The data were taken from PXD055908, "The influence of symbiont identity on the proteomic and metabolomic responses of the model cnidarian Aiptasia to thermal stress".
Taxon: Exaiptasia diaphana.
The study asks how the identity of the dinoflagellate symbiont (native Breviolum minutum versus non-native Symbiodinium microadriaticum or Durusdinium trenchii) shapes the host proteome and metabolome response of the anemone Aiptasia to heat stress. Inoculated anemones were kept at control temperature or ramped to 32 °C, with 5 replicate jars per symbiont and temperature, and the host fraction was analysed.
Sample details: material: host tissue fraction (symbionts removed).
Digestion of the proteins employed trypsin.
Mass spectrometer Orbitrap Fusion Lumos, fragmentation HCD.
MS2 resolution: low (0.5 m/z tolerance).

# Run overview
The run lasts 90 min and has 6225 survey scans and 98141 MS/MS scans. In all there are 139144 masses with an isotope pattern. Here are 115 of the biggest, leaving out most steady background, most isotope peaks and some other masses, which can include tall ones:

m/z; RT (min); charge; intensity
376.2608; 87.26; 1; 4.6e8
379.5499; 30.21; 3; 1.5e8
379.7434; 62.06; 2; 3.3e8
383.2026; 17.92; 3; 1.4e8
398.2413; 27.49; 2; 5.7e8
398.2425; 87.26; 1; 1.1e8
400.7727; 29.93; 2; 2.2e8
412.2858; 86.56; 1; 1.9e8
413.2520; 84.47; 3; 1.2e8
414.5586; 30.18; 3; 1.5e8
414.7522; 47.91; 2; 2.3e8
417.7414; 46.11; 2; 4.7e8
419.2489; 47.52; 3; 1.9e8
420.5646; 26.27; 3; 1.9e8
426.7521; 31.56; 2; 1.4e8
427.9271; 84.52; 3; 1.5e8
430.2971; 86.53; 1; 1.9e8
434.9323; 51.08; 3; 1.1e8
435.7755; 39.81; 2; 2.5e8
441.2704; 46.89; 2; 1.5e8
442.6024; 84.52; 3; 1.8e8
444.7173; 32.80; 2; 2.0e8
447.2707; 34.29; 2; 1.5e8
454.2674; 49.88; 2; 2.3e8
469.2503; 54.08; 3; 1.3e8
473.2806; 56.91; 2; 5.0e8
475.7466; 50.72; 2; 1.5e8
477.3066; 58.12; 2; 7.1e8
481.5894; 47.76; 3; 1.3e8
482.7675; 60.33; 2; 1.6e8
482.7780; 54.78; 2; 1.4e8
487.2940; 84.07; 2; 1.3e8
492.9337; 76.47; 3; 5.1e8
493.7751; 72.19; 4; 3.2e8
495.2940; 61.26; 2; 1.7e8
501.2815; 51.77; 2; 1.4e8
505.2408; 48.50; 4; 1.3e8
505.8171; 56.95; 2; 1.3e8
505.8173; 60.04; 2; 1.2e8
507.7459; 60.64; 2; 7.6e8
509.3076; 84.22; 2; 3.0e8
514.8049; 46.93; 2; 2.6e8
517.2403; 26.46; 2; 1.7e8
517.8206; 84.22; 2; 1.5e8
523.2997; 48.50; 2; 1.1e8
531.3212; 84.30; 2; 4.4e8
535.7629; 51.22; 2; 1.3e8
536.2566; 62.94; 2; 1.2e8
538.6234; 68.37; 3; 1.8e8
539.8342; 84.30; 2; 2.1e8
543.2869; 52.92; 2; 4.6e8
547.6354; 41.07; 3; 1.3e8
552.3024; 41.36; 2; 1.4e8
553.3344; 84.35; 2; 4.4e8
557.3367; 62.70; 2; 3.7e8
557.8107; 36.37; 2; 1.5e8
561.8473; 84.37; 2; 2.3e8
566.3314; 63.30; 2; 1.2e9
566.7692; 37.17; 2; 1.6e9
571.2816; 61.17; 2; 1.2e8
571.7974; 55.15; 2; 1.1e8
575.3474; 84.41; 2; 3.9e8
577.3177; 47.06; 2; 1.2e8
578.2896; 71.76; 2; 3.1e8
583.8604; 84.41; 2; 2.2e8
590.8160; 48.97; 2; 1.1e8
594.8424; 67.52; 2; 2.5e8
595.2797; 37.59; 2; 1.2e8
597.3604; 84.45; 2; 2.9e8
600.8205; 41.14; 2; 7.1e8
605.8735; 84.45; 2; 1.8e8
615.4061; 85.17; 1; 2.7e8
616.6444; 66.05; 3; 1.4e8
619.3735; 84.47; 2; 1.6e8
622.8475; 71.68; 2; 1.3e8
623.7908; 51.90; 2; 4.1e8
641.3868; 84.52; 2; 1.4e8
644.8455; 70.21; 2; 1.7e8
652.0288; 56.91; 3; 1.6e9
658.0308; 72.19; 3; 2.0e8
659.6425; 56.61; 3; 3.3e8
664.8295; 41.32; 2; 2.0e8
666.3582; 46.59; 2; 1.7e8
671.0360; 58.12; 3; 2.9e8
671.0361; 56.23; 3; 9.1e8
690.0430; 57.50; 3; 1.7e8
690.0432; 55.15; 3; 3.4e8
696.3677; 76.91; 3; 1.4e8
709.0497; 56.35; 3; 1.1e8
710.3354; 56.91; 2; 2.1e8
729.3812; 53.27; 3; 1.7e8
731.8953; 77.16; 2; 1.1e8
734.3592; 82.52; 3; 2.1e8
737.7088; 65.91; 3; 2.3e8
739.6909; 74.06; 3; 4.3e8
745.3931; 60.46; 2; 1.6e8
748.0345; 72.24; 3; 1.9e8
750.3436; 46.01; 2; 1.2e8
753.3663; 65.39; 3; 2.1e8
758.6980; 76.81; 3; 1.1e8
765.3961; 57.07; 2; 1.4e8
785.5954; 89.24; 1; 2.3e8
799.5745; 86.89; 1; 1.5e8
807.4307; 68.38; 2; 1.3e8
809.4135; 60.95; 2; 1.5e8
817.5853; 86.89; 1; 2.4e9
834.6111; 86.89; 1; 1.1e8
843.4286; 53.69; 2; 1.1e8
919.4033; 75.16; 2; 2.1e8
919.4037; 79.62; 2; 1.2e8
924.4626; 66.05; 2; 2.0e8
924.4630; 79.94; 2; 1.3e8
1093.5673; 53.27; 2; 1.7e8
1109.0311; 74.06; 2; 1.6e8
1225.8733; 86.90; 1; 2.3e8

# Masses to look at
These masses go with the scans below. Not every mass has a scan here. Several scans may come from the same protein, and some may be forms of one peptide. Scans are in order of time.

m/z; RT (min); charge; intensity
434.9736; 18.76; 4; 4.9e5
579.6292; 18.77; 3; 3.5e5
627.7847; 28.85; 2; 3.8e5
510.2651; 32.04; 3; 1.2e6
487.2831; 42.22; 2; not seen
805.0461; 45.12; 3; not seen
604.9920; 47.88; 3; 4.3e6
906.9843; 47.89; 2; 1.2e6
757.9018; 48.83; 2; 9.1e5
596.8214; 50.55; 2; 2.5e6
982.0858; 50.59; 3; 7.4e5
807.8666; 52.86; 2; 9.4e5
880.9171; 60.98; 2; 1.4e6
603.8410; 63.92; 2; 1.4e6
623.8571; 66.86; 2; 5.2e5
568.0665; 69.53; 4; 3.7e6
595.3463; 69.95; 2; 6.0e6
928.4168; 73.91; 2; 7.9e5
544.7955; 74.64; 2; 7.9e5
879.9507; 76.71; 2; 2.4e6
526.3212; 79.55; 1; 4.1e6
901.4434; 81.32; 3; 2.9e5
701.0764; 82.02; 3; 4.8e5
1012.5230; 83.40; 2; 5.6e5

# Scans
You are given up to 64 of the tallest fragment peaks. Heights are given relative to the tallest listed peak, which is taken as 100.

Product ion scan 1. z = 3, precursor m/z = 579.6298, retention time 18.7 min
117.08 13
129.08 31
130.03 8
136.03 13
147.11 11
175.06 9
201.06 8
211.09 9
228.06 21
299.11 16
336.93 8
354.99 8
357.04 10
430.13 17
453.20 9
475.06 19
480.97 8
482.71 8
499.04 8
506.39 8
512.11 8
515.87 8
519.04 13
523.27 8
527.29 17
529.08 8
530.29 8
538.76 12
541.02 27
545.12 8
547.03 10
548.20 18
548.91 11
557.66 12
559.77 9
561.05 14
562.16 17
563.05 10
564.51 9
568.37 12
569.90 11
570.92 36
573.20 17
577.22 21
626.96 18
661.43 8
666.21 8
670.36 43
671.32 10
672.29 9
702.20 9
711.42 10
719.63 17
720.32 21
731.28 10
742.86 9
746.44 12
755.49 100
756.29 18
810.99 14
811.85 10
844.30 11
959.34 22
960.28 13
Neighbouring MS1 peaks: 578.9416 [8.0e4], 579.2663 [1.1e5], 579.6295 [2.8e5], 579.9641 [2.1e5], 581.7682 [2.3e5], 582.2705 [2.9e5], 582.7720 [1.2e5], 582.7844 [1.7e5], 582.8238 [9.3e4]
Call: VQAVSVGHDGDNKPGTR
Confidence: secure
Alternatives: none in contention
Source protein: PLAT domain-containing protein (A0A913YSR0)
Ion assignments: 175.06 (y1), 211.09 (b2-NH3), 228.06 (b2), 299.11 (b3), 336.93 (y6^2+), 430.13 (y4), 548.91 (y10^2+), 577.22 (y11^2+), 626.96 (y12^2+), 670.36 (y13^2+), 731.28 (b15^2+), 755.49 (y15^2+), 844.30 (y8), 959.34 (y9), 960.28 (y9 isotope)

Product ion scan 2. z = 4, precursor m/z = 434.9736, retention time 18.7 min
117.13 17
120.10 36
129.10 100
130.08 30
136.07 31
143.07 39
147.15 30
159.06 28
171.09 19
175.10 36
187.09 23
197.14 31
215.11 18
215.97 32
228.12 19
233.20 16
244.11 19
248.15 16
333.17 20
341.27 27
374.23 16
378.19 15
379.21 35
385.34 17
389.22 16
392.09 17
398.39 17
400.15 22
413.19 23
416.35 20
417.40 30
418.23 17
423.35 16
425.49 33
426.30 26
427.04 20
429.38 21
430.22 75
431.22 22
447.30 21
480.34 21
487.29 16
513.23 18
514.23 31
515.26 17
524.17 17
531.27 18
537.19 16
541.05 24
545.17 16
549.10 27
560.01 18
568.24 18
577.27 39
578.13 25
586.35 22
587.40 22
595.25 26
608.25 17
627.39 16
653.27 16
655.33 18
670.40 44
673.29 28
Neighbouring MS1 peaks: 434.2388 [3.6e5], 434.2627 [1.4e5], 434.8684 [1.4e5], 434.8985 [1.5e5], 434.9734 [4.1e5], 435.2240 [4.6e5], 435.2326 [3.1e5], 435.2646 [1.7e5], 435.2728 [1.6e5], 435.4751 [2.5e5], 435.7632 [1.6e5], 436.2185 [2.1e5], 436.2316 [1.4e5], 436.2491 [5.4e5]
The same neutral mass as scan 1, in a different charge state and at about the same time. Shared peaks include scan 1's b2, y1, y4, y10^2+, y11^2+ and y13^2+.
Call: VQAVSVGHDGDNKPGTR
Confidence: secure
Alternatives: none in contention
Source protein: PLAT domain-containing protein (A0A913YSR0)
Ion assignments: 175.10 (y1), 228.12 (b2), 333.17 (y3), 430.22 (y4), 431.22 (y4 isotope), 447.30 (b9^2+ or y13^3+), 480.34 (y9^2+ or y14^3+), 549.10 (y10^2+), 577.27 (y11^2+), 670.40 (y13^2+)

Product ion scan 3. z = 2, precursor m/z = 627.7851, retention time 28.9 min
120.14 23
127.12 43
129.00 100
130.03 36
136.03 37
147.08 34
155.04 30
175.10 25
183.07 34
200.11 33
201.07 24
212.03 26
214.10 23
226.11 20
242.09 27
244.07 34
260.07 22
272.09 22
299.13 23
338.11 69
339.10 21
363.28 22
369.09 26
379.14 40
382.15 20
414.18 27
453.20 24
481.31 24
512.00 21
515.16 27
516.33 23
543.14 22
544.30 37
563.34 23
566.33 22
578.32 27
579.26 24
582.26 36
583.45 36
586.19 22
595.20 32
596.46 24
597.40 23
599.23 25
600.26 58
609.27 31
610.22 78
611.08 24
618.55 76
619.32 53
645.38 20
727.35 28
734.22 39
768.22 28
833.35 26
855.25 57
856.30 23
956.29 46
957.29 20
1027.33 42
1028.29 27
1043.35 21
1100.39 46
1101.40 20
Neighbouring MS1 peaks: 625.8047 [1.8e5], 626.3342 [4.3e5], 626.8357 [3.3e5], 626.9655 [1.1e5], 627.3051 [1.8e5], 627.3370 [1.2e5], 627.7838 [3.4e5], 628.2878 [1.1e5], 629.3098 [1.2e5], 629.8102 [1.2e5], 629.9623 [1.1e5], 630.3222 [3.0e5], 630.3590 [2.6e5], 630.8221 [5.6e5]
Call: GPGSTSSVEDYR
Confidence: secure
Alternatives: none in contention
Source protein: PLAT domain-containing protein (A0A913YSR0)
Ion assignments: 127.12 (a2), 136.03 (Imm-Y), 155.04 (b2), 175.10 (y1), 212.03 (b3), 299.13 (b4), 338.11 (y2), 382.15 (b5-H2O), 453.20 (y3), 582.26 (y4), 599.23 (y11^2+), 618.55 (prec-H2O^2+), 768.22 (y6), 855.25 (y7), 856.30 (y7 isotope), 956.29 (y8), 957.29 (y8 isotope), 1043.35 (y9), 1100.39 (y10), 1101.40 (y10 isotope)

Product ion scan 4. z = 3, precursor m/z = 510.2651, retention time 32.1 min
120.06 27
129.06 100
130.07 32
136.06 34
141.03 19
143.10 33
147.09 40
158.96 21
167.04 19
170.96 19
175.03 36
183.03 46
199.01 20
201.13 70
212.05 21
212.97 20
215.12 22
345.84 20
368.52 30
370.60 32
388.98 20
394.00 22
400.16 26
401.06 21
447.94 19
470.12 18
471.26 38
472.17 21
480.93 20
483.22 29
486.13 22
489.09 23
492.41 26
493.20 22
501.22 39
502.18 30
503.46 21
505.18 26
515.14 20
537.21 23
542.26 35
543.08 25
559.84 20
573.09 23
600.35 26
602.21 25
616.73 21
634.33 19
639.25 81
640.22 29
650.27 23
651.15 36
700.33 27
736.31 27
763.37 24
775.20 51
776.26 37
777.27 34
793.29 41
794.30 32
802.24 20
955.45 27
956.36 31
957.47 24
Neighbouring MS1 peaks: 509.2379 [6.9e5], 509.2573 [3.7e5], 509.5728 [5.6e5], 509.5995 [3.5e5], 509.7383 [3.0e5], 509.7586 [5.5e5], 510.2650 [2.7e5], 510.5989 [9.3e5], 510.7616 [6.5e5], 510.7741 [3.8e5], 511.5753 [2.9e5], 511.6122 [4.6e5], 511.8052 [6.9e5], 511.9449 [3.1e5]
Call: EVTDKYGPPAAAGPR
Confidence: secure
Alternatives: none in contention
Source protein: PLAT domain-containing protein (A0A913YSR0)
Ion assignments: 136.06 (Imm-Y), 175.03 (y1), 201.13 (a2), 368.52 (y8^2+ or b6^2+), 400.16 (y4), 471.26 (y5), 542.26 (y6), 573.09 (b5), 600.35 (y12^2+), 639.25 (y7), 640.22 (y7 isotope), 651.15 (y13^2+), 700.33 (y14^2+), 736.31 (b6 or y8), 793.29 (b7 or y9), 956.36 (y10)

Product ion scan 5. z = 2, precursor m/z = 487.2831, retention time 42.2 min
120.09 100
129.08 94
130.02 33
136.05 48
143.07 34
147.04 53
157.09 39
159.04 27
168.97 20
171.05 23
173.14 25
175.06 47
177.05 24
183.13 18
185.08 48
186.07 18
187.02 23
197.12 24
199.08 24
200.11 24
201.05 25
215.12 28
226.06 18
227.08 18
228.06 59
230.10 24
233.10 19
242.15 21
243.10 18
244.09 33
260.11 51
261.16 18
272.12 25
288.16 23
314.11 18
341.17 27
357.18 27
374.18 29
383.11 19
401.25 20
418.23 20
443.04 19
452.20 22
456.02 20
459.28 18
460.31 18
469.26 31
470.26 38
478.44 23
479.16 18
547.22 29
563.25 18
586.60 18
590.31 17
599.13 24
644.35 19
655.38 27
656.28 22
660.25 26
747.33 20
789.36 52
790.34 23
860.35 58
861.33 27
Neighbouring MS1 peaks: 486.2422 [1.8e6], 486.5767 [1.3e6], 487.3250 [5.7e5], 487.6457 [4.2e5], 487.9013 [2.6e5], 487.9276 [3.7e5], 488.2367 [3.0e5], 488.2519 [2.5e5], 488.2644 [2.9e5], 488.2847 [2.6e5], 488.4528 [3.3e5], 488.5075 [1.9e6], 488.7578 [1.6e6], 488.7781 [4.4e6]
Call: IAELEASIK
Confidence: secure
Alternatives: none in contention
Source protein: Uncharacterized protein (A0A913YBI3)
Ion assignments: 129.08 (y1-H2O), 147.04 (y1), 157.09 (a2), 185.08 (b2), 242.15 (y2-H2O), 260.11 (y2), 314.11 (b3), 418.23 (y4), 478.44 (prec-H2O^2+), 547.22 (y5), 660.25 (y6), 789.36 (y7), 790.34 (y7 isotope), 860.35 (y8), 861.33 (y8 isotope)

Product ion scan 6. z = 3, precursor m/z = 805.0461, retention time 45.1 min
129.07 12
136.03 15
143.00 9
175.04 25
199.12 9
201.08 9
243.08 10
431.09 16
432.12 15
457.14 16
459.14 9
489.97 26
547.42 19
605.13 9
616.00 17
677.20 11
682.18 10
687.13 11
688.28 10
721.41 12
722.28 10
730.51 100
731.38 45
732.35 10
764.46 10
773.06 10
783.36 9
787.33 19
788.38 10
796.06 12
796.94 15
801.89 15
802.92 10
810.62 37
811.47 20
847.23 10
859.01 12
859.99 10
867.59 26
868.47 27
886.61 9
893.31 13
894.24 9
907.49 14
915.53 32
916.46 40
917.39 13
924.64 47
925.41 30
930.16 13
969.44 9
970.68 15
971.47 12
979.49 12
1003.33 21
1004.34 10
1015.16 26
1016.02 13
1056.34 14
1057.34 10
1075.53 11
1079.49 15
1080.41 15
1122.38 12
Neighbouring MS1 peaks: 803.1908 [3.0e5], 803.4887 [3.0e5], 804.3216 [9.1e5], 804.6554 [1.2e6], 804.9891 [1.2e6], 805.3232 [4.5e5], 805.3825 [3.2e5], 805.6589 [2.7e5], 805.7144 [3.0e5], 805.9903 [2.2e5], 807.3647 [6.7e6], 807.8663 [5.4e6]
Call: AALEAQGSC(+57.02)LNNKYSEGYPGQR
Confidence: secure
Alternatives: none in contention
Source protein: glycine hydroxymethyltransferase (A0A913WPK2)
Ion assignments: 136.03 (Imm-Y), 143.00 (b2), 175.04 (y1), 457.14 (y4), 677.20 (y6 or y18^3+), 893.31 (y8), 894.24 (y8 isotope), 915.53 (y16^2+), 1015.16 (y18^2+), 1056.34 (y9 or b20^2+), 1079.49 (y19^2+)

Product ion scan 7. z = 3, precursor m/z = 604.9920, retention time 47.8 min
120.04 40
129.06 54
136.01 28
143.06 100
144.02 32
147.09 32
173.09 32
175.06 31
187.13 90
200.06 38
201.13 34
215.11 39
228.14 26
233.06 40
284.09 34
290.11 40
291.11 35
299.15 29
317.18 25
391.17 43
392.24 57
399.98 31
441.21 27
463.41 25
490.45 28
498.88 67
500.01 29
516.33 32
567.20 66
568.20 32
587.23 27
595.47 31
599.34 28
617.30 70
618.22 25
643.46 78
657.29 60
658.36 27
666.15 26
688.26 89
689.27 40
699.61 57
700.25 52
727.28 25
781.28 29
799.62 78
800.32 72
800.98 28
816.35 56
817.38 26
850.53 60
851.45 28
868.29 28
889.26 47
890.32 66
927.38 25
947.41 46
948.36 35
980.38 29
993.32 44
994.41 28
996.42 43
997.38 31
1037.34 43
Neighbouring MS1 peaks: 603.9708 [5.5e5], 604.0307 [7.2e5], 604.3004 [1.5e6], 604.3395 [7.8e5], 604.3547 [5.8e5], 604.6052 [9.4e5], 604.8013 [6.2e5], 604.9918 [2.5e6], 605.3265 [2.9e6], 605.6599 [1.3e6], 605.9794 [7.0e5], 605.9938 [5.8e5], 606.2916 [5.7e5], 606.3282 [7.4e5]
Call: AALNAAQASAQQATAQVAK
Confidence: secure
Alternatives: none in contention
Source protein: Septin (A0A913XVG2)
Ion assignments: 129.06 (y1-H2O), 143.06 (b2), 147.09 (y1), 200.06 (y2-H2O), 228.14 (a3), 299.15 (y3-H2O), 317.18 (y3), 399.98 (b9^2+), 441.21 (b5), 490.45 (b11-H2O^2+), 516.33 (y5), 587.23 (y12^2+), 617.30 (y6), 618.22 (y6 isotope), 688.26 (y7), 689.27 (y7 isotope), 781.28 (b9-NH3), 816.35 (y8), 817.38 (y8 isotope), 927.38 (y9-NH3), 980.38 (b11-NH3)

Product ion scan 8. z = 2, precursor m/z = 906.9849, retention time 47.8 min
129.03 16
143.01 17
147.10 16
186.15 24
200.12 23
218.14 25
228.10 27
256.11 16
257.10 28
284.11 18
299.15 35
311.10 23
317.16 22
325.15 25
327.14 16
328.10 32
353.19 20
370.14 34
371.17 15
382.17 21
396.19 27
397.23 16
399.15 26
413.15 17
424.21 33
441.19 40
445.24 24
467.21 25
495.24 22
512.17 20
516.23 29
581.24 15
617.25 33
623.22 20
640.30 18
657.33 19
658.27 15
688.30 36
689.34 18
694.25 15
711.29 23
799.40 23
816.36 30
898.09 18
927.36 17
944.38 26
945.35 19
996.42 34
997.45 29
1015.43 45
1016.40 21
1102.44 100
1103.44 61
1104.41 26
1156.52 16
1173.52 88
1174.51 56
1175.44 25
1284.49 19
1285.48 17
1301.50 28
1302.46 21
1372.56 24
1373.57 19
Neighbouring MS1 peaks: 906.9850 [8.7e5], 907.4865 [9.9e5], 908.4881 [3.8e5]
Same neutral mass as scan 7, in a different charge state and at about the same time. Recurring here: that scan's b2, b5, y1, y3, y5, y6, y7 and y8.
Call: AALNAAQASAQQATAQVAK
Confidence: secure
Alternatives: none in contention
Source protein: Septin (A0A913XVG2)
Ion assignments: 129.03 (y1-H2O), 143.01 (b2), 147.10 (y1), 200.12 (y2-H2O), 218.14 (y2), 228.10 (a3), 256.11 (b3), 299.15 (y3-H2O), 317.16 (y3), 353.19 (b4-NH3), 370.14 (b4), 413.15 (a5), 424.21 (b5-NH3), 441.19 (b5), 445.24 (y4), 495.24 (b6-NH3), 512.17 (b6), 516.23 (y5), 617.25 (y6), 623.22 (b7-NH3), 640.30 (b7), 688.30 (y7), 689.34 (y7 isotope), 694.25 (b8-NH3), 711.29 (b8), 799.40 (y8-NH3), 816.36 (y8), 898.09 (prec-H2O^2+), 927.36 (y9-NH3), 944.38 (y9), 945.35 (y9 isotope), 1015.43 (y10), 1016.40 (y10 isotope), 1102.44 (y11), 1103.44 (y11 isotope), 1156.52 (y12-NH3), 1173.52 (y12), 1174.51 (y12 isotope), 1301.50 (y13), 1302.46 (y13 isotope), 1372.56 (y14), 1373.57 (y14 isotope)

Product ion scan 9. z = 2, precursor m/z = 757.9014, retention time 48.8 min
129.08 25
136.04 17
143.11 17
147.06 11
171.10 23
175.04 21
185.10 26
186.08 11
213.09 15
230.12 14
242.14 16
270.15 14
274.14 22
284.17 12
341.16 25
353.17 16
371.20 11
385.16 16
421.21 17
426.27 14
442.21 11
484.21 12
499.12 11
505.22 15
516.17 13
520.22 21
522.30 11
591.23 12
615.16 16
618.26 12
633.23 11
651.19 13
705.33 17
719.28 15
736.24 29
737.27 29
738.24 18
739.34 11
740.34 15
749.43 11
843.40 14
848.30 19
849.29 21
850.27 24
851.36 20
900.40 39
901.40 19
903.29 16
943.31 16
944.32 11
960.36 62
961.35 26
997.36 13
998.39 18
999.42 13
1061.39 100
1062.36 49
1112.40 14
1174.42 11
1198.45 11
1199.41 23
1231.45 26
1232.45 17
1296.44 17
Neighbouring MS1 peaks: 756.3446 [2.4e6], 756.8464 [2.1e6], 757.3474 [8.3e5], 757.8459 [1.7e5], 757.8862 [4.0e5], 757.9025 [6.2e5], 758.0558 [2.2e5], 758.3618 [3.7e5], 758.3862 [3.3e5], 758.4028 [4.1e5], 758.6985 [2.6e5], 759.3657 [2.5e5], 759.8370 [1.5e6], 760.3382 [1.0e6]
Call: VALGITGGNNLSNER
Confidence: secure
Alternatives: none in contention
Source protein: SGNH hydrolase-type esterase domain-containing protein (A0A913WXE0)
Ion assignments: 143.11 (a2), 171.10 (b2), 175.04 (y1), 284.17 (b3), 341.16 (b4), 426.27 (a5), 505.22 (y4), 618.26 (y5), 903.29 (y8), 943.31 (y9-NH3), 944.32 (y9-NH3 isotope), 960.36 (y9), 961.35 (y9 isotope), 1061.39 (y10), 1062.36 (y10 isotope), 1174.42 (y11), 1231.45 (y12), 1232.45 (y12 isotope)

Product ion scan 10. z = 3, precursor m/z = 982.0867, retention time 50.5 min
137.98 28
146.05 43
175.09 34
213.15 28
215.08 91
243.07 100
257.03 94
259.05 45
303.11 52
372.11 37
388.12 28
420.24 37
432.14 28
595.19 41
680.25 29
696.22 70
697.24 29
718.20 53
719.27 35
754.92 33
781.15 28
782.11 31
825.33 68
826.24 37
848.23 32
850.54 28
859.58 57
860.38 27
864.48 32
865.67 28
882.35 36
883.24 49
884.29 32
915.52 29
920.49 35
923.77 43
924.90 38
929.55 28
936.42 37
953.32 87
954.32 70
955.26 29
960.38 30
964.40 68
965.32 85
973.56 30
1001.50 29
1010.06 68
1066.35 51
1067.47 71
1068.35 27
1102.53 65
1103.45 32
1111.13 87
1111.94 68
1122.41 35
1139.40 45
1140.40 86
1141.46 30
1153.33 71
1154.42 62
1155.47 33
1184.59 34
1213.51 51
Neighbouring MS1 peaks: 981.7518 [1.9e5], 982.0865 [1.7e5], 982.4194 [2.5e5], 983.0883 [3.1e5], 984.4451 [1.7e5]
Call: LEEM(+15.99)GFSDGDEHNQGQSLQETYEQR isolated at M+1
Confidence: secure
Alternatives: none in contention
Source protein: Septin (A0A913XVG2)
Ion assignments: 175.09 (y1), 215.08 (a2), 243.07 (b2), 303.11 (y2), 372.11 (b3), 432.14 (y3), 595.19 (y4), 696.22 (y5), 697.24 (y5 isotope), 825.33 (y6), 826.24 (y6 isotope), 850.54 (y14-H2O^2+), 859.58 (y14^2+), 923.77 (y15^2+), 953.32 (y7), 1010.06 (y17^2+), 1066.35 (y8), 1067.47 (y18^2+), 1111.13 (y19^2+), 1153.33 (y9), 1154.42 (y9 isotope), 1184.59 (y20^2+), 1213.51 (y21^2+)

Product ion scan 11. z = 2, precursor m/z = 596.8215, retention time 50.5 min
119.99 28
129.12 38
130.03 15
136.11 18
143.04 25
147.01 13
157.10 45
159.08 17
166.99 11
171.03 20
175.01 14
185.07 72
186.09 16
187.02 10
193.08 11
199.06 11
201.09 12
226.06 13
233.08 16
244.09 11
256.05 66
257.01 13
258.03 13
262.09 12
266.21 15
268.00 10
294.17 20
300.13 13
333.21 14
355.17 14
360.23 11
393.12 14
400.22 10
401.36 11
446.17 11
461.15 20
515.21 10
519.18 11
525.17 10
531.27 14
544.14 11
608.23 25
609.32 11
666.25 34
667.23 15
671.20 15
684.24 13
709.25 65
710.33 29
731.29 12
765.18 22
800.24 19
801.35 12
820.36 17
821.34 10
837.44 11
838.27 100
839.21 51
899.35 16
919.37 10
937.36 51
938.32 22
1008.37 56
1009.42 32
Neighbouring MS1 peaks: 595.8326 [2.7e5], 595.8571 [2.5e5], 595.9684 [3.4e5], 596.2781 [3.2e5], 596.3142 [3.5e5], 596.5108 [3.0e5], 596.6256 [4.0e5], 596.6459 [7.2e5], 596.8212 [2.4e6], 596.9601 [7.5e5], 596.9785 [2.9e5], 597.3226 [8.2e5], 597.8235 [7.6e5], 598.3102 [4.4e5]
Call: ALAVETFTANR
Confidence: secure
Alternatives: none in contention
Source protein: Leukotriene A(4) hydrolase (A0A913X2L6)
Ion assignments: 119.99 (Imm-F), 157.10 (a2), 166.99 (b2-H2O), 175.01 (y1), 185.07 (b2), 256.05 (b3), 355.17 (b4), 360.23 (y3), 461.15 (y4), 608.23 (y5), 609.32 (y5 isotope), 709.25 (y6), 710.33 (y6 isotope), 838.27 (y7), 839.21 (y7 isotope), 919.37 (y8-H2O), 937.36 (y8), 938.32 (y8 isotope), 1008.37 (y9), 1009.42 (y9 isotope)

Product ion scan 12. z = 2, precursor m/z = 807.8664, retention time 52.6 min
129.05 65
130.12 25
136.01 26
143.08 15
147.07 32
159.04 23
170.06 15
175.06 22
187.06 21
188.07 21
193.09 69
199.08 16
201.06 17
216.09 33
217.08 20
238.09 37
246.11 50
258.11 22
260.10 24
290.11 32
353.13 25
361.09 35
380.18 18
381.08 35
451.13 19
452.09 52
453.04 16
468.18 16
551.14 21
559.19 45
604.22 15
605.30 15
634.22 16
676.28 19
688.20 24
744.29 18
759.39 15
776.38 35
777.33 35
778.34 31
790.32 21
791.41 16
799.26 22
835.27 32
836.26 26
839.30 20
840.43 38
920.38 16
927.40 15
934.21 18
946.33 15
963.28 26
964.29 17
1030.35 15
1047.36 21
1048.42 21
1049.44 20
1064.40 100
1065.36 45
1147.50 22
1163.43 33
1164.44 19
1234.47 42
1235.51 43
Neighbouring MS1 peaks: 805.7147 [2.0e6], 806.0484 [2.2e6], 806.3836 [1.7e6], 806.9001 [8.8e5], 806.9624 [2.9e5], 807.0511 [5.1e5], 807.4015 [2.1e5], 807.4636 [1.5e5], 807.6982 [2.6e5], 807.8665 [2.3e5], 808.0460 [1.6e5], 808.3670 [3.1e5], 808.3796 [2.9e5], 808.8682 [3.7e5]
Call: (+57.02)-YC(+57.02)AVTQFEPTDAR
Confidence: probable
Alternatives: none in contention
Source protein: Aminopeptidase (A0A913YH94)
Ion assignments: 136.01 (Imm-Y), 175.06 (y1), 193.09 (a1), 246.11 (y2), 353.13 (a2), 361.09 (y3), 381.08 (b2), 452.09 (b3), 453.04 (b3 isotope), 551.14 (b4), 559.19 (y5), 634.22 (b5-H2O), 688.20 (y6), 835.27 (y7), 927.40 (b7), 946.33 (y8-NH3), 963.28 (y8), 964.29 (y8 isotope), 1047.36 (y9-NH3), 1064.40 (y9), 1065.36 (y9 isotope), 1163.43 (y10), 1164.44 (y10 isotope), 1234.47 (y11)

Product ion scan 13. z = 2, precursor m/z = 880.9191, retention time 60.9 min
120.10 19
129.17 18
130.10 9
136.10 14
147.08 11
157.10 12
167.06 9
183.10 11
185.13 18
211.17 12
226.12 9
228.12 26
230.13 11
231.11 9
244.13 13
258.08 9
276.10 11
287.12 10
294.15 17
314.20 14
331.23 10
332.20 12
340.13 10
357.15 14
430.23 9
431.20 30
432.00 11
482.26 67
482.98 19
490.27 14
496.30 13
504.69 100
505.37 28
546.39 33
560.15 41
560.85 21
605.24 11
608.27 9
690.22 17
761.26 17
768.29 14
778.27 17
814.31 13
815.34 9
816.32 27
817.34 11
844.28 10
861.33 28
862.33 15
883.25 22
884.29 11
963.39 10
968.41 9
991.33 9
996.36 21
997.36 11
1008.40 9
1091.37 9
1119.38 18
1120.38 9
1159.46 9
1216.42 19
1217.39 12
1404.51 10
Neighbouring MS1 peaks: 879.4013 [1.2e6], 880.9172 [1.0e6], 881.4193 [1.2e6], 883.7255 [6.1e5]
Call: LNESTGYIDYDTLEK
Confidence: secure
Alternatives: none in contention
Source protein: glycine hydroxymethyltransferase (A0A913WPK2)
Ion assignments: 136.10 (Imm-Y), 147.08 (y1), 211.17 (b2-NH3), 228.12 (b2), 258.08 (y2-H2O), 276.10 (y2), 340.13 (b3-NH3), 357.15 (b3), 490.27 (y4), 605.24 (y5), 768.29 (y6), 861.33 (b8-NH3), 862.33 (b8-NH3 isotope), 883.25 (y7), 884.29 (y7 isotope), 996.36 (y8), 997.36 (y8 isotope), 1159.46 (y9), 1216.42 (y10), 1217.39 (y10 isotope), 1404.51 (y12)

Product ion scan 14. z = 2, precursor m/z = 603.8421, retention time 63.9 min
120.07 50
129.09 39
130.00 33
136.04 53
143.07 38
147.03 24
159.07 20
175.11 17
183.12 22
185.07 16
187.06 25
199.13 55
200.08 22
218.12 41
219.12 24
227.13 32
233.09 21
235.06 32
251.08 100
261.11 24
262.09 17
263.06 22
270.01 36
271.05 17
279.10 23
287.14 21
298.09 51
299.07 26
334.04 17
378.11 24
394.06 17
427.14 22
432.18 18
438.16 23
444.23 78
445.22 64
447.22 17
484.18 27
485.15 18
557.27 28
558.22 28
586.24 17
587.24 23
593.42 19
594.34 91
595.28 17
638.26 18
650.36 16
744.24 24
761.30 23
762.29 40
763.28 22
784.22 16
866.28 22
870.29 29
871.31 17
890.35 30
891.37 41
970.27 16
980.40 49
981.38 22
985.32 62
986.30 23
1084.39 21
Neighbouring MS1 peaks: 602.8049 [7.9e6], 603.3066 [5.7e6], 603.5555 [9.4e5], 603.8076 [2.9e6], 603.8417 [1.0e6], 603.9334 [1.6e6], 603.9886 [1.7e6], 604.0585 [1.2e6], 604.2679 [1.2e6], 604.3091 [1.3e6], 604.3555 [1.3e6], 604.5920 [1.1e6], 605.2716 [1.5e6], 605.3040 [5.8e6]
Call: LLNSELVSFGK
Confidence: secure
Alternatives: none in contention
Source protein: Rhodanese domain-containing protein (A0A913XRK0)
Ion assignments: 120.07 (Imm-F), 129.09 (y1-H2O), 147.03 (y1), 187.06 (y2-NH3), 199.13 (a2), 227.13 (b2), 438.16 (y4), 557.27 (b5), 650.36 (y6), 761.30 (y7-H2O), 866.28 (y8), 980.40 (y9), 981.38 (y9 isotope)

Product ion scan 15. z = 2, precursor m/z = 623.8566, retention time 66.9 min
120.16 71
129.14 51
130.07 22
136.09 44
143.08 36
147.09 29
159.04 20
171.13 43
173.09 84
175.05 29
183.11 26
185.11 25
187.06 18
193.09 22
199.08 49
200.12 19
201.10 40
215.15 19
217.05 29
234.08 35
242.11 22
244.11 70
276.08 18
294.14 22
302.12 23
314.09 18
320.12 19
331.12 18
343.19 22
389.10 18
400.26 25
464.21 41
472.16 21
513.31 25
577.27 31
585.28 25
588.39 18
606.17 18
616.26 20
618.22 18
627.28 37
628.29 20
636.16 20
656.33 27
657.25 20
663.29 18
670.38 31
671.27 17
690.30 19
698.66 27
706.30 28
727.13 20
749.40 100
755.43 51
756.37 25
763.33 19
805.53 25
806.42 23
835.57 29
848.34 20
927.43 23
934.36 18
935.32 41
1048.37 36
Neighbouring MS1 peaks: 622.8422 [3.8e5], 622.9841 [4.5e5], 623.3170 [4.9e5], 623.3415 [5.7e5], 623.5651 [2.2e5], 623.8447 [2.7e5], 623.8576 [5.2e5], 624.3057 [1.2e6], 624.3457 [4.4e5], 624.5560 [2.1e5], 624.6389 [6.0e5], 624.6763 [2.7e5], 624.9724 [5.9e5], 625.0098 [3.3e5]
Call: ATFD(+57.02)VTLVVPK
Confidence: probable
Alternatives: none in contention
Source protein: Aminopeptidase (A0A913YH94)
Ion assignments: 120.16 (Imm-F), 129.14 (y1-H2O), 147.09 (y1), 173.09 (b2), 244.11 (y2), 302.12 (b3-H2O), 320.12 (b3), 343.19 (y3), 464.21 (y8^2+ or a4), 588.39 (y10^2+), 656.33 (y6), 755.43 (y7), 756.37 (y7 isotope), 927.43 (y8)

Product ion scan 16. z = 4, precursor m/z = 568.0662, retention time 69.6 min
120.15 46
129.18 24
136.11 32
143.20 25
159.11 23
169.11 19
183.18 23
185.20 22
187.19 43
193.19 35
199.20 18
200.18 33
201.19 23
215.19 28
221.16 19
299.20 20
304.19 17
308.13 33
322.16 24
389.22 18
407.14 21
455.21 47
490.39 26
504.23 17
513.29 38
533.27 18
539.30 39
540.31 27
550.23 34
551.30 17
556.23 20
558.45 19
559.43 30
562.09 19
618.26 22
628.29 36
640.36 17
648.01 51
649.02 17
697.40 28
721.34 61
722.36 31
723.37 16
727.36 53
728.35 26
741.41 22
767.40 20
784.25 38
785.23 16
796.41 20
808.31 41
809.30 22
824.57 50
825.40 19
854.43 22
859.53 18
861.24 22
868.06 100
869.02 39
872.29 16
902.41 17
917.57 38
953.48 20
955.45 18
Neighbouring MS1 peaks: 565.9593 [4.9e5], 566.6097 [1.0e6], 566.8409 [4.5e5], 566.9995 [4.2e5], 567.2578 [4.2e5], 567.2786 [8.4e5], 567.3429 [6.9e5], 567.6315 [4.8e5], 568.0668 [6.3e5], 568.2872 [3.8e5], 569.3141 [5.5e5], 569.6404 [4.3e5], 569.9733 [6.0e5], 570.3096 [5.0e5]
Call: GYTLVSGGTDNHLVLLDLRPK isolated at M+1
Confidence: secure
Alternatives: none in contention
Source protein: glycine hydroxymethyltransferase (A0A913WPK2)
Ion assignments: 129.18 (y1-H2O), 136.11 (Imm-Y), 193.19 (a2), 221.16 (b2), 304.19 (b3-H2O), 322.16 (b3), 513.29 (y4), 533.27 (b11^2+), 550.23 (y15^3+), 628.29 (y5), 741.41 (y6), 767.40 (y13^2+), 796.41 (y14^2+), 824.57 (y15^2+), 854.43 (y7), 868.06 (y16^2+), 917.57 (y17^2+), 953.48 (y8)

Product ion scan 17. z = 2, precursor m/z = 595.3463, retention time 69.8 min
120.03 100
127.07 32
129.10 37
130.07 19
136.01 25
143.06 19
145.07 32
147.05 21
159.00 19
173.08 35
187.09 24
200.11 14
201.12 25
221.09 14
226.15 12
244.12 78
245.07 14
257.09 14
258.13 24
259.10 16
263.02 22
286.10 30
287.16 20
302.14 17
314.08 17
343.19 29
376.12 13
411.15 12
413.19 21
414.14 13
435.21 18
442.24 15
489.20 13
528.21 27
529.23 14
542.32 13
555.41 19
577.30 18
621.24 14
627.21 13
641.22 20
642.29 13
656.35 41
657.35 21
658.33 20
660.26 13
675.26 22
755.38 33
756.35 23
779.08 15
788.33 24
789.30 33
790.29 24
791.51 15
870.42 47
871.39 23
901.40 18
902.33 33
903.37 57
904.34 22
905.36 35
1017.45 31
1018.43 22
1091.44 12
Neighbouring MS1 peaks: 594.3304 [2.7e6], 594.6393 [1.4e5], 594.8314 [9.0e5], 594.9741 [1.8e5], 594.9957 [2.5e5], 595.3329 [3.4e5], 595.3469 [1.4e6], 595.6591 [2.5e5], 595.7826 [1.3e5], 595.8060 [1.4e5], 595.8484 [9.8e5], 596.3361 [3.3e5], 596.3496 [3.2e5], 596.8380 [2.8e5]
Relative to scan 15, this peptide measures about 57.02 Da lighter. The peaks in common include that scan's b2, y1, y2, y3, y6 and y7. Moved by the same mass: that scan's y8 to 870.42.
Call: ATFDVTLVVPK
Confidence: secure
Alternatives: none in contention
Source protein: Aminopeptidase (A0A913YH94)
Ion assignments: 120.03 (Imm-F), 129.10 (y1-H2O), 145.07 (a2), 147.05 (y1), 173.08 (b2), 226.15 (y2-H2O), 244.12 (y2), 302.14 (b3-H2O), 343.19 (y3), 435.21 (b4), 442.24 (y4), 555.41 (y5), 656.35 (y6), 657.35 (y6 isotope), 755.38 (y7), 870.42 (y8), 871.39 (y8 isotope), 1017.45 (y9), 1018.43 (y9 isotope)

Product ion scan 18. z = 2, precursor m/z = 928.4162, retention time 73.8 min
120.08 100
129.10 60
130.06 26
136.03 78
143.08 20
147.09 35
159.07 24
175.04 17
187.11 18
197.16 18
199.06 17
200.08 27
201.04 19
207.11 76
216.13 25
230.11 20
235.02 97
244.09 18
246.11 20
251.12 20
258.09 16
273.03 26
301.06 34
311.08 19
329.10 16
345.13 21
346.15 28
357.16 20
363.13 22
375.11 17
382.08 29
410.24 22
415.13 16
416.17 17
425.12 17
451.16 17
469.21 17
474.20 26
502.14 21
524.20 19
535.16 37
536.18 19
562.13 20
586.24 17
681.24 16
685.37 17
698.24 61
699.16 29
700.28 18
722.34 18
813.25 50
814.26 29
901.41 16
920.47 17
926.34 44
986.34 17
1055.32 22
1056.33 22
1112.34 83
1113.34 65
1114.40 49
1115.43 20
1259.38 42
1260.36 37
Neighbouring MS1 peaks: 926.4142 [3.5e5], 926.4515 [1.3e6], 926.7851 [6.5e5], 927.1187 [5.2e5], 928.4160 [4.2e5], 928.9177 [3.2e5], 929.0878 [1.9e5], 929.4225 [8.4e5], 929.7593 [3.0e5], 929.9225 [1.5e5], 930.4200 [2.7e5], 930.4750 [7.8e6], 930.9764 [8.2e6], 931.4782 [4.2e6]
Call: AYFSQFGELDYC(+57.02)EVK
Confidence: secure
Alternatives: none in contention
Source protein: RRM domain-containing protein (A0A913X3R8)
Ion assignments: 120.08 (Imm-F), 129.10 (y1-H2O), 136.03 (Imm-Y), 147.09 (y1), 207.11 (a2), 235.02 (b2), 246.11 (y2), 357.16 (y3-H2O), 375.11 (y3), 382.08 (b3), 451.16 (b4-H2O), 469.21 (b4), 535.16 (y4), 681.24 (y5-NH3), 698.24 (y5), 699.16 (y5 isotope), 813.25 (y6), 814.26 (y6 isotope), 926.34 (y7), 1055.32 (y8), 1112.34 (y9), 1113.34 (y9 isotope), 1259.38 (y10), 1260.36 (y10 isotope)

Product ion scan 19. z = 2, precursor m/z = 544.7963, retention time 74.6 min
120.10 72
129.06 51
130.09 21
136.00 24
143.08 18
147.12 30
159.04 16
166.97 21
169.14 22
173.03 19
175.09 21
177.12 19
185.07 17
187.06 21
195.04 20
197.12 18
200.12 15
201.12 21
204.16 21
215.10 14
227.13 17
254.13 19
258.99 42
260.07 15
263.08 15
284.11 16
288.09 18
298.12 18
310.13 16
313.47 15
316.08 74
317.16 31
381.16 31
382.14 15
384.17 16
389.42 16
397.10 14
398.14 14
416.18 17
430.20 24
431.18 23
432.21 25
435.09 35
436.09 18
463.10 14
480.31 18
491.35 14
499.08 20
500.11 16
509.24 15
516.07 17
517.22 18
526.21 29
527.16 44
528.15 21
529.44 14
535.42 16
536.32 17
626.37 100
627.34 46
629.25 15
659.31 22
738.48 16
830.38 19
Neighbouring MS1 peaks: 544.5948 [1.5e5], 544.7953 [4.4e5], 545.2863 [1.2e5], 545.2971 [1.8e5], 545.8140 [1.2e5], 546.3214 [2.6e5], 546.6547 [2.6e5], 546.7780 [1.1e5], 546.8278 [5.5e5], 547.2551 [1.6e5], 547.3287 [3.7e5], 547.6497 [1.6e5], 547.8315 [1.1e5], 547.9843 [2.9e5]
Call: (-17.03)-QM(+15.99)GFPVLAVK
Confidence: favoured
Alternatives: none in contention
Source protein: Aminopeptidase (A0A913YH94), if the peptide is right
Ion assignments: 120.10 (Imm-F), 129.06 (y1-H2O), 147.12 (y1), 258.99 (b2), 288.09 (a3), 298.12 (b3-H2O), 316.08 (b3), 430.20 (y4), 435.09 (a4), 463.10 (b4), 529.44 (y5), 626.37 (y6), 627.34 (y6 isotope), 659.31 (b6), 830.38 (y8)

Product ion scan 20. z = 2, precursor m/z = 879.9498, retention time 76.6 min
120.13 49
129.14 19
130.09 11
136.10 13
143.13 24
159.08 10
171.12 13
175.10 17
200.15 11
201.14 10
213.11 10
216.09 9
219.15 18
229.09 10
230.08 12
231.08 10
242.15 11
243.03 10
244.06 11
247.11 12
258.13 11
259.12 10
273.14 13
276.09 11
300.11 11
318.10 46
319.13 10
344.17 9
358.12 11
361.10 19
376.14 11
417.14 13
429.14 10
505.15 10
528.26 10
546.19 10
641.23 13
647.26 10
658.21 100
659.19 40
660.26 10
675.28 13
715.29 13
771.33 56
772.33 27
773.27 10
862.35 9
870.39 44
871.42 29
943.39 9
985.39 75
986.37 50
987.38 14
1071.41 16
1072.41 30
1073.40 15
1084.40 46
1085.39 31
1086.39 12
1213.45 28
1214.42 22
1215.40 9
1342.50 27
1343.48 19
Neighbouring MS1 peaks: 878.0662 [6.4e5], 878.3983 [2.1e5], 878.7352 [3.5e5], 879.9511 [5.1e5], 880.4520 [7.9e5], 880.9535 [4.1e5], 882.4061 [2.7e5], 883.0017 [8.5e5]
Call: GIFVEEVDVLPAEGER
Confidence: secure
Alternatives: none in contention
Source protein: PLAT domain-containing protein (A0A913YSR0)
Ion assignments: 120.13 (Imm-F), 143.13 (a2), 171.12 (b2), 175.10 (y1), 300.11 (b3-H2O), 318.10 (b3), 361.10 (y3), 417.14 (b4), 528.26 (b5-H2O), 546.19 (b5), 641.23 (y6-NH3), 647.26 (a6), 658.21 (y6), 659.19 (y6 isotope), 675.28 (b6), 771.33 (y7), 772.33 (y7 isotope), 870.39 (y8), 871.42 (y8 isotope), 985.39 (y9), 986.37 (y9 isotope), 1084.40 (y10), 1085.39 (y10 isotope), 1213.45 (y11), 1214.42 (y11 isotope), 1342.50 (y12), 1343.48 (y12 isotope)

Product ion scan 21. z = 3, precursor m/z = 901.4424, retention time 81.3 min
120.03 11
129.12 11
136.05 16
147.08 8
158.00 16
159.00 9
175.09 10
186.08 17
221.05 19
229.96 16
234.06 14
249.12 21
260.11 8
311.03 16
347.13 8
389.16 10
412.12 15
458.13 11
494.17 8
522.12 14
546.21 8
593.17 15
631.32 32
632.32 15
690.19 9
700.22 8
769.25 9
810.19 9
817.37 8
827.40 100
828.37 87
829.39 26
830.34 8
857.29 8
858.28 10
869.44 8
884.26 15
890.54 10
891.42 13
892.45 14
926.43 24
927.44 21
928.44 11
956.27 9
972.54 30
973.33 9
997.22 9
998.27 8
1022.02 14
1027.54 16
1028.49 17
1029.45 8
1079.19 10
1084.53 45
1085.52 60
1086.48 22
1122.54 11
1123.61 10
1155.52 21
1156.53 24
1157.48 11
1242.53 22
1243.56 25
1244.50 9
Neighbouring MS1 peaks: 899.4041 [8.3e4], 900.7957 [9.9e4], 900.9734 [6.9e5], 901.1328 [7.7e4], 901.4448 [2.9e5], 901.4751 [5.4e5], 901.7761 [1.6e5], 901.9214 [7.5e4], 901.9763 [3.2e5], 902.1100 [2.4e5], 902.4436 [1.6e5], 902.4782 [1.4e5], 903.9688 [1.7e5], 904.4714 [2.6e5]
Call: NAGTDSNVYFQIFGDRGDTGVVELK
Confidence: probable
Alternatives: none in contention
Source protein: PLAT domain-containing protein (A0A913YSR0)
Ion assignments: 120.03 (Imm-F), 129.12 (y1-H2O), 136.05 (Imm-Y), 147.08 (y1), 158.00 (a2), 186.08 (b2), 260.11 (y2), 389.16 (y3), 546.21 (b6), 817.37 (y15^2+), 891.42 (y16^2+), 972.54 (y17^2+), 1022.02 (y18^2+), 1079.19 (y19^2+), 1122.54 (y20^2+)

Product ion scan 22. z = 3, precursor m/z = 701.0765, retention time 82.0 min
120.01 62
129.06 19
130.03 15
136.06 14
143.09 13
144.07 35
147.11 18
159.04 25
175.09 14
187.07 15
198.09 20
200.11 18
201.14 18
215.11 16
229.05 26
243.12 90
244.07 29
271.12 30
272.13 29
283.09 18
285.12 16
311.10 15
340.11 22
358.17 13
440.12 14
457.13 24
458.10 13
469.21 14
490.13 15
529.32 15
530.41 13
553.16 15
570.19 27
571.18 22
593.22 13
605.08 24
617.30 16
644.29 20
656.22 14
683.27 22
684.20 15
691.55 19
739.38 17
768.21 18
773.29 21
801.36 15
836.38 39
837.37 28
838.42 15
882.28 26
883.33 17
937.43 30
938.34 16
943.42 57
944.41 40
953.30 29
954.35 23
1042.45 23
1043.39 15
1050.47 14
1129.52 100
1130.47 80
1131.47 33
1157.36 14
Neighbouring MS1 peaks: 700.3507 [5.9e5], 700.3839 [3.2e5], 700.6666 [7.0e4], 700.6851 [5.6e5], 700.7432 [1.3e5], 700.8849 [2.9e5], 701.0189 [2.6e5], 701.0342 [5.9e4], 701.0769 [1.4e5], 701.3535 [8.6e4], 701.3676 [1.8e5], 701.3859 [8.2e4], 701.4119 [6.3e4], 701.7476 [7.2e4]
Call: NGLQPSQIVLLTPPPVVEAK isolated at M+1
Confidence: probable
Alternatives: none in contention
Source protein: SGNH hydrolase-type esterase domain-containing protein (A0A913WXE0)
Ion assignments: 129.06 (y1-H2O), 144.07 (a2), 147.11 (y1), 200.11 (y2-H2O), 285.12 (b3), 469.21 (y9^2+ or b9^2+), 739.38 (y7), 836.38 (y8), 937.43 (y9 or b9), 1050.47 (b10 or y10)

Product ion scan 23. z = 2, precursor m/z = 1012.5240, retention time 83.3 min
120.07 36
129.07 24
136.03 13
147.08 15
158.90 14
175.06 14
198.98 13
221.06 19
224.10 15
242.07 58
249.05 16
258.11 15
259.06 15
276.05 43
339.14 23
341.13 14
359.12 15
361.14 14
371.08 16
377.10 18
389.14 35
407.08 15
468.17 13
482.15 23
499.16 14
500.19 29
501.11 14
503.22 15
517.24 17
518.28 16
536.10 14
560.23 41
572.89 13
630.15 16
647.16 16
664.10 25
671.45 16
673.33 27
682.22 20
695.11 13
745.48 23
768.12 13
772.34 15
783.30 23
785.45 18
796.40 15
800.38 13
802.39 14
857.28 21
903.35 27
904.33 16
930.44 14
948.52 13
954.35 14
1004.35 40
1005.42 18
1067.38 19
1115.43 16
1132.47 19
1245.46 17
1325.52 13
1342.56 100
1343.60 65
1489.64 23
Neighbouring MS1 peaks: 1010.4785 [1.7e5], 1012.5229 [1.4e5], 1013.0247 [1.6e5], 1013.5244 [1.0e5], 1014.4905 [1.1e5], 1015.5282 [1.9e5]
Call: GTTFQFPLQTTELGNLEK
Confidence: secure
Alternatives: none in contention
Source protein: PLAT domain-containing protein (A0A913YSR0)
Ion assignments: 120.07 (Imm-F), 129.07 (y1-H2O), 147.08 (y1), 158.90 (b2), 242.07 (b3-H2O), 258.11 (y2-H2O), 259.06 (y2-NH3), 276.05 (y2), 371.08 (y3-H2O), 389.14 (y3), 407.08 (b4), 503.22 (y4), 517.24 (b5-H2O), 560.23 (y5), 673.33 (y6), 682.22 (b6), 745.48 (y13^2+), 802.39 (y7), 903.35 (y8), 904.33 (y8 isotope), 1004.35 (y9), 1005.42 (y9 isotope), 1115.43 (y10-NH3), 1132.47 (y10), 1245.46 (y11), 1342.56 (y12), 1343.60 (y12 isotope), 1489.64 (y13)

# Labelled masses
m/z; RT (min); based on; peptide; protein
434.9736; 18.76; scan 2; VQAVSVGHDGDNKPGTR; PLAT domain-containing protein (A0A913YSR0)
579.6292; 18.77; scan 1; VQAVSVGHDGDNKPGTR; PLAT domain-containing protein (A0A913YSR0)
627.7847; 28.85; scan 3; GPGSTSSVEDYR; PLAT domain-containing protein (A0A913YSR0)
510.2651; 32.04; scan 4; EVTDKYGPPAAAGPR; PLAT domain-containing protein (A0A913YSR0)
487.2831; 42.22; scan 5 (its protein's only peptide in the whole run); IAELEASIK; Uncharacterized protein (A0A913YBI3) (rests on one peptide)
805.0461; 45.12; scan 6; AALEAQGSC(+57.02)LNNKYSEGYPGQR; glycine hydroxymethyltransferase (A0A913WPK2)
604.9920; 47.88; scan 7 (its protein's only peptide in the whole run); AALNAAQASAQQATAQVAK; Septin (A0A913XVG2) (rests on one peptide)
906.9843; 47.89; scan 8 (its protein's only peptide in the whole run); AALNAAQASAQQATAQVAK; Septin (A0A913XVG2) (rests on one peptide)
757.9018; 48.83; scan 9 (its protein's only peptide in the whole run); VALGITGGNNLSNER; SGNH hydrolase-type esterase domain-containing protein (A0A913WXE0) (rests on one peptide)
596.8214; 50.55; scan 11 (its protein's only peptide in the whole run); ALAVETFTANR; Leukotriene A(4) hydrolase (A0A913X2L6) (rests on one peptide)
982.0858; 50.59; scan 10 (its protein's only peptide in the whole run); LEEM(+15.99)GFSDGDEHNQGQSLQETYEQR isolated at M+1; Septin (A0A913XVG2) (rests on one peptide)
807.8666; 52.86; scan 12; (+57.02)-YC(+57.02)AVTQFEPTDAR; Aminopeptidase (A0A913YH94)
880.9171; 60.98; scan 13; LNESTGYIDYDTLEK; glycine hydroxymethyltransferase (A0A913WPK2)
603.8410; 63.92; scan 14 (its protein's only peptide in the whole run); LLNSELVSFGK; Rhodanese domain-containing protein (A0A913XRK0) (rests on one peptide)
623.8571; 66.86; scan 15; ATFD(+57.02)VTLVVPK; Aminopeptidase (A0A913YH94)
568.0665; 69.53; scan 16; GYTLVSGGTDNHLVLLDLRPK isolated at M+1; glycine hydroxymethyltransferase (A0A913WPK2)
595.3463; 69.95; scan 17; ATFDVTLVVPK; Aminopeptidase (A0A913YH94)
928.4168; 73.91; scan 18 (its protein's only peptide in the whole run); AYFSQFGELDYC(+57.02)EVK; RRM domain-containing protein (A0A913X3R8) (rests on one peptide)
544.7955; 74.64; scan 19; (-17.03)-QM(+15.99)GFPVLAVK (uncertain); Aminopeptidase (A0A913YH94), if the peptide is right
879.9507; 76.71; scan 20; GIFVEEVDVLPAEGER; PLAT domain-containing protein (A0A913YSR0)
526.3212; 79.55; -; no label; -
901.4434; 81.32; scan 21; NAGTDSNVYFQIFGDRGDTGVVELK; PLAT domain-containing protein (A0A913YSR0)
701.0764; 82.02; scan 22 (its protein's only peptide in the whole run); NGLQPSQIVLLTPPPVVEAK isolated at M+1; SGNH hydrolase-type esterase domain-containing protein (A0A913WXE0) (rests on one peptide)
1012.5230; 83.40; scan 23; GTTFQFPLQTTELGNLEK; PLAT domain-containing protein (A0A913YSR0)

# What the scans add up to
- Scans 1, 2, 3, 4, 20, 21 and 23: 6 peptides of PLAT domain-containing protein (A0A913YSR0). These scans cover residues 224-235, 551-566, 1081-1097, 1154-1178, 1190-1207 and 1747-1761 of its 1876 residues.
- Scans 6, 13 and 16: 3 peptides of glycine hydroxymethyltransferase (A0A913WPK2). These scans cover residues 72-93, 186-200 and 358-378 of its 494 residues.
- Scans 7, 8 and 10: 2 peptides of Septin (A0A913XVG2). These scans cover residues 305-329 and 403-421 of its 429 residues.
- Scans 9 and 22: 2 peptides of SGNH hydrolase-type esterase domain-containing protein (A0A913WXE0). These scans cover residues 112-131 and 137-151 of its 239 residues.
- Scans 12, 15 and 17: 2 peptides of Aminopeptidase (A0A913YH94). These scans cover residues 180-192 and 205-215 of its 1202 residues. Scan 19 may belong here too.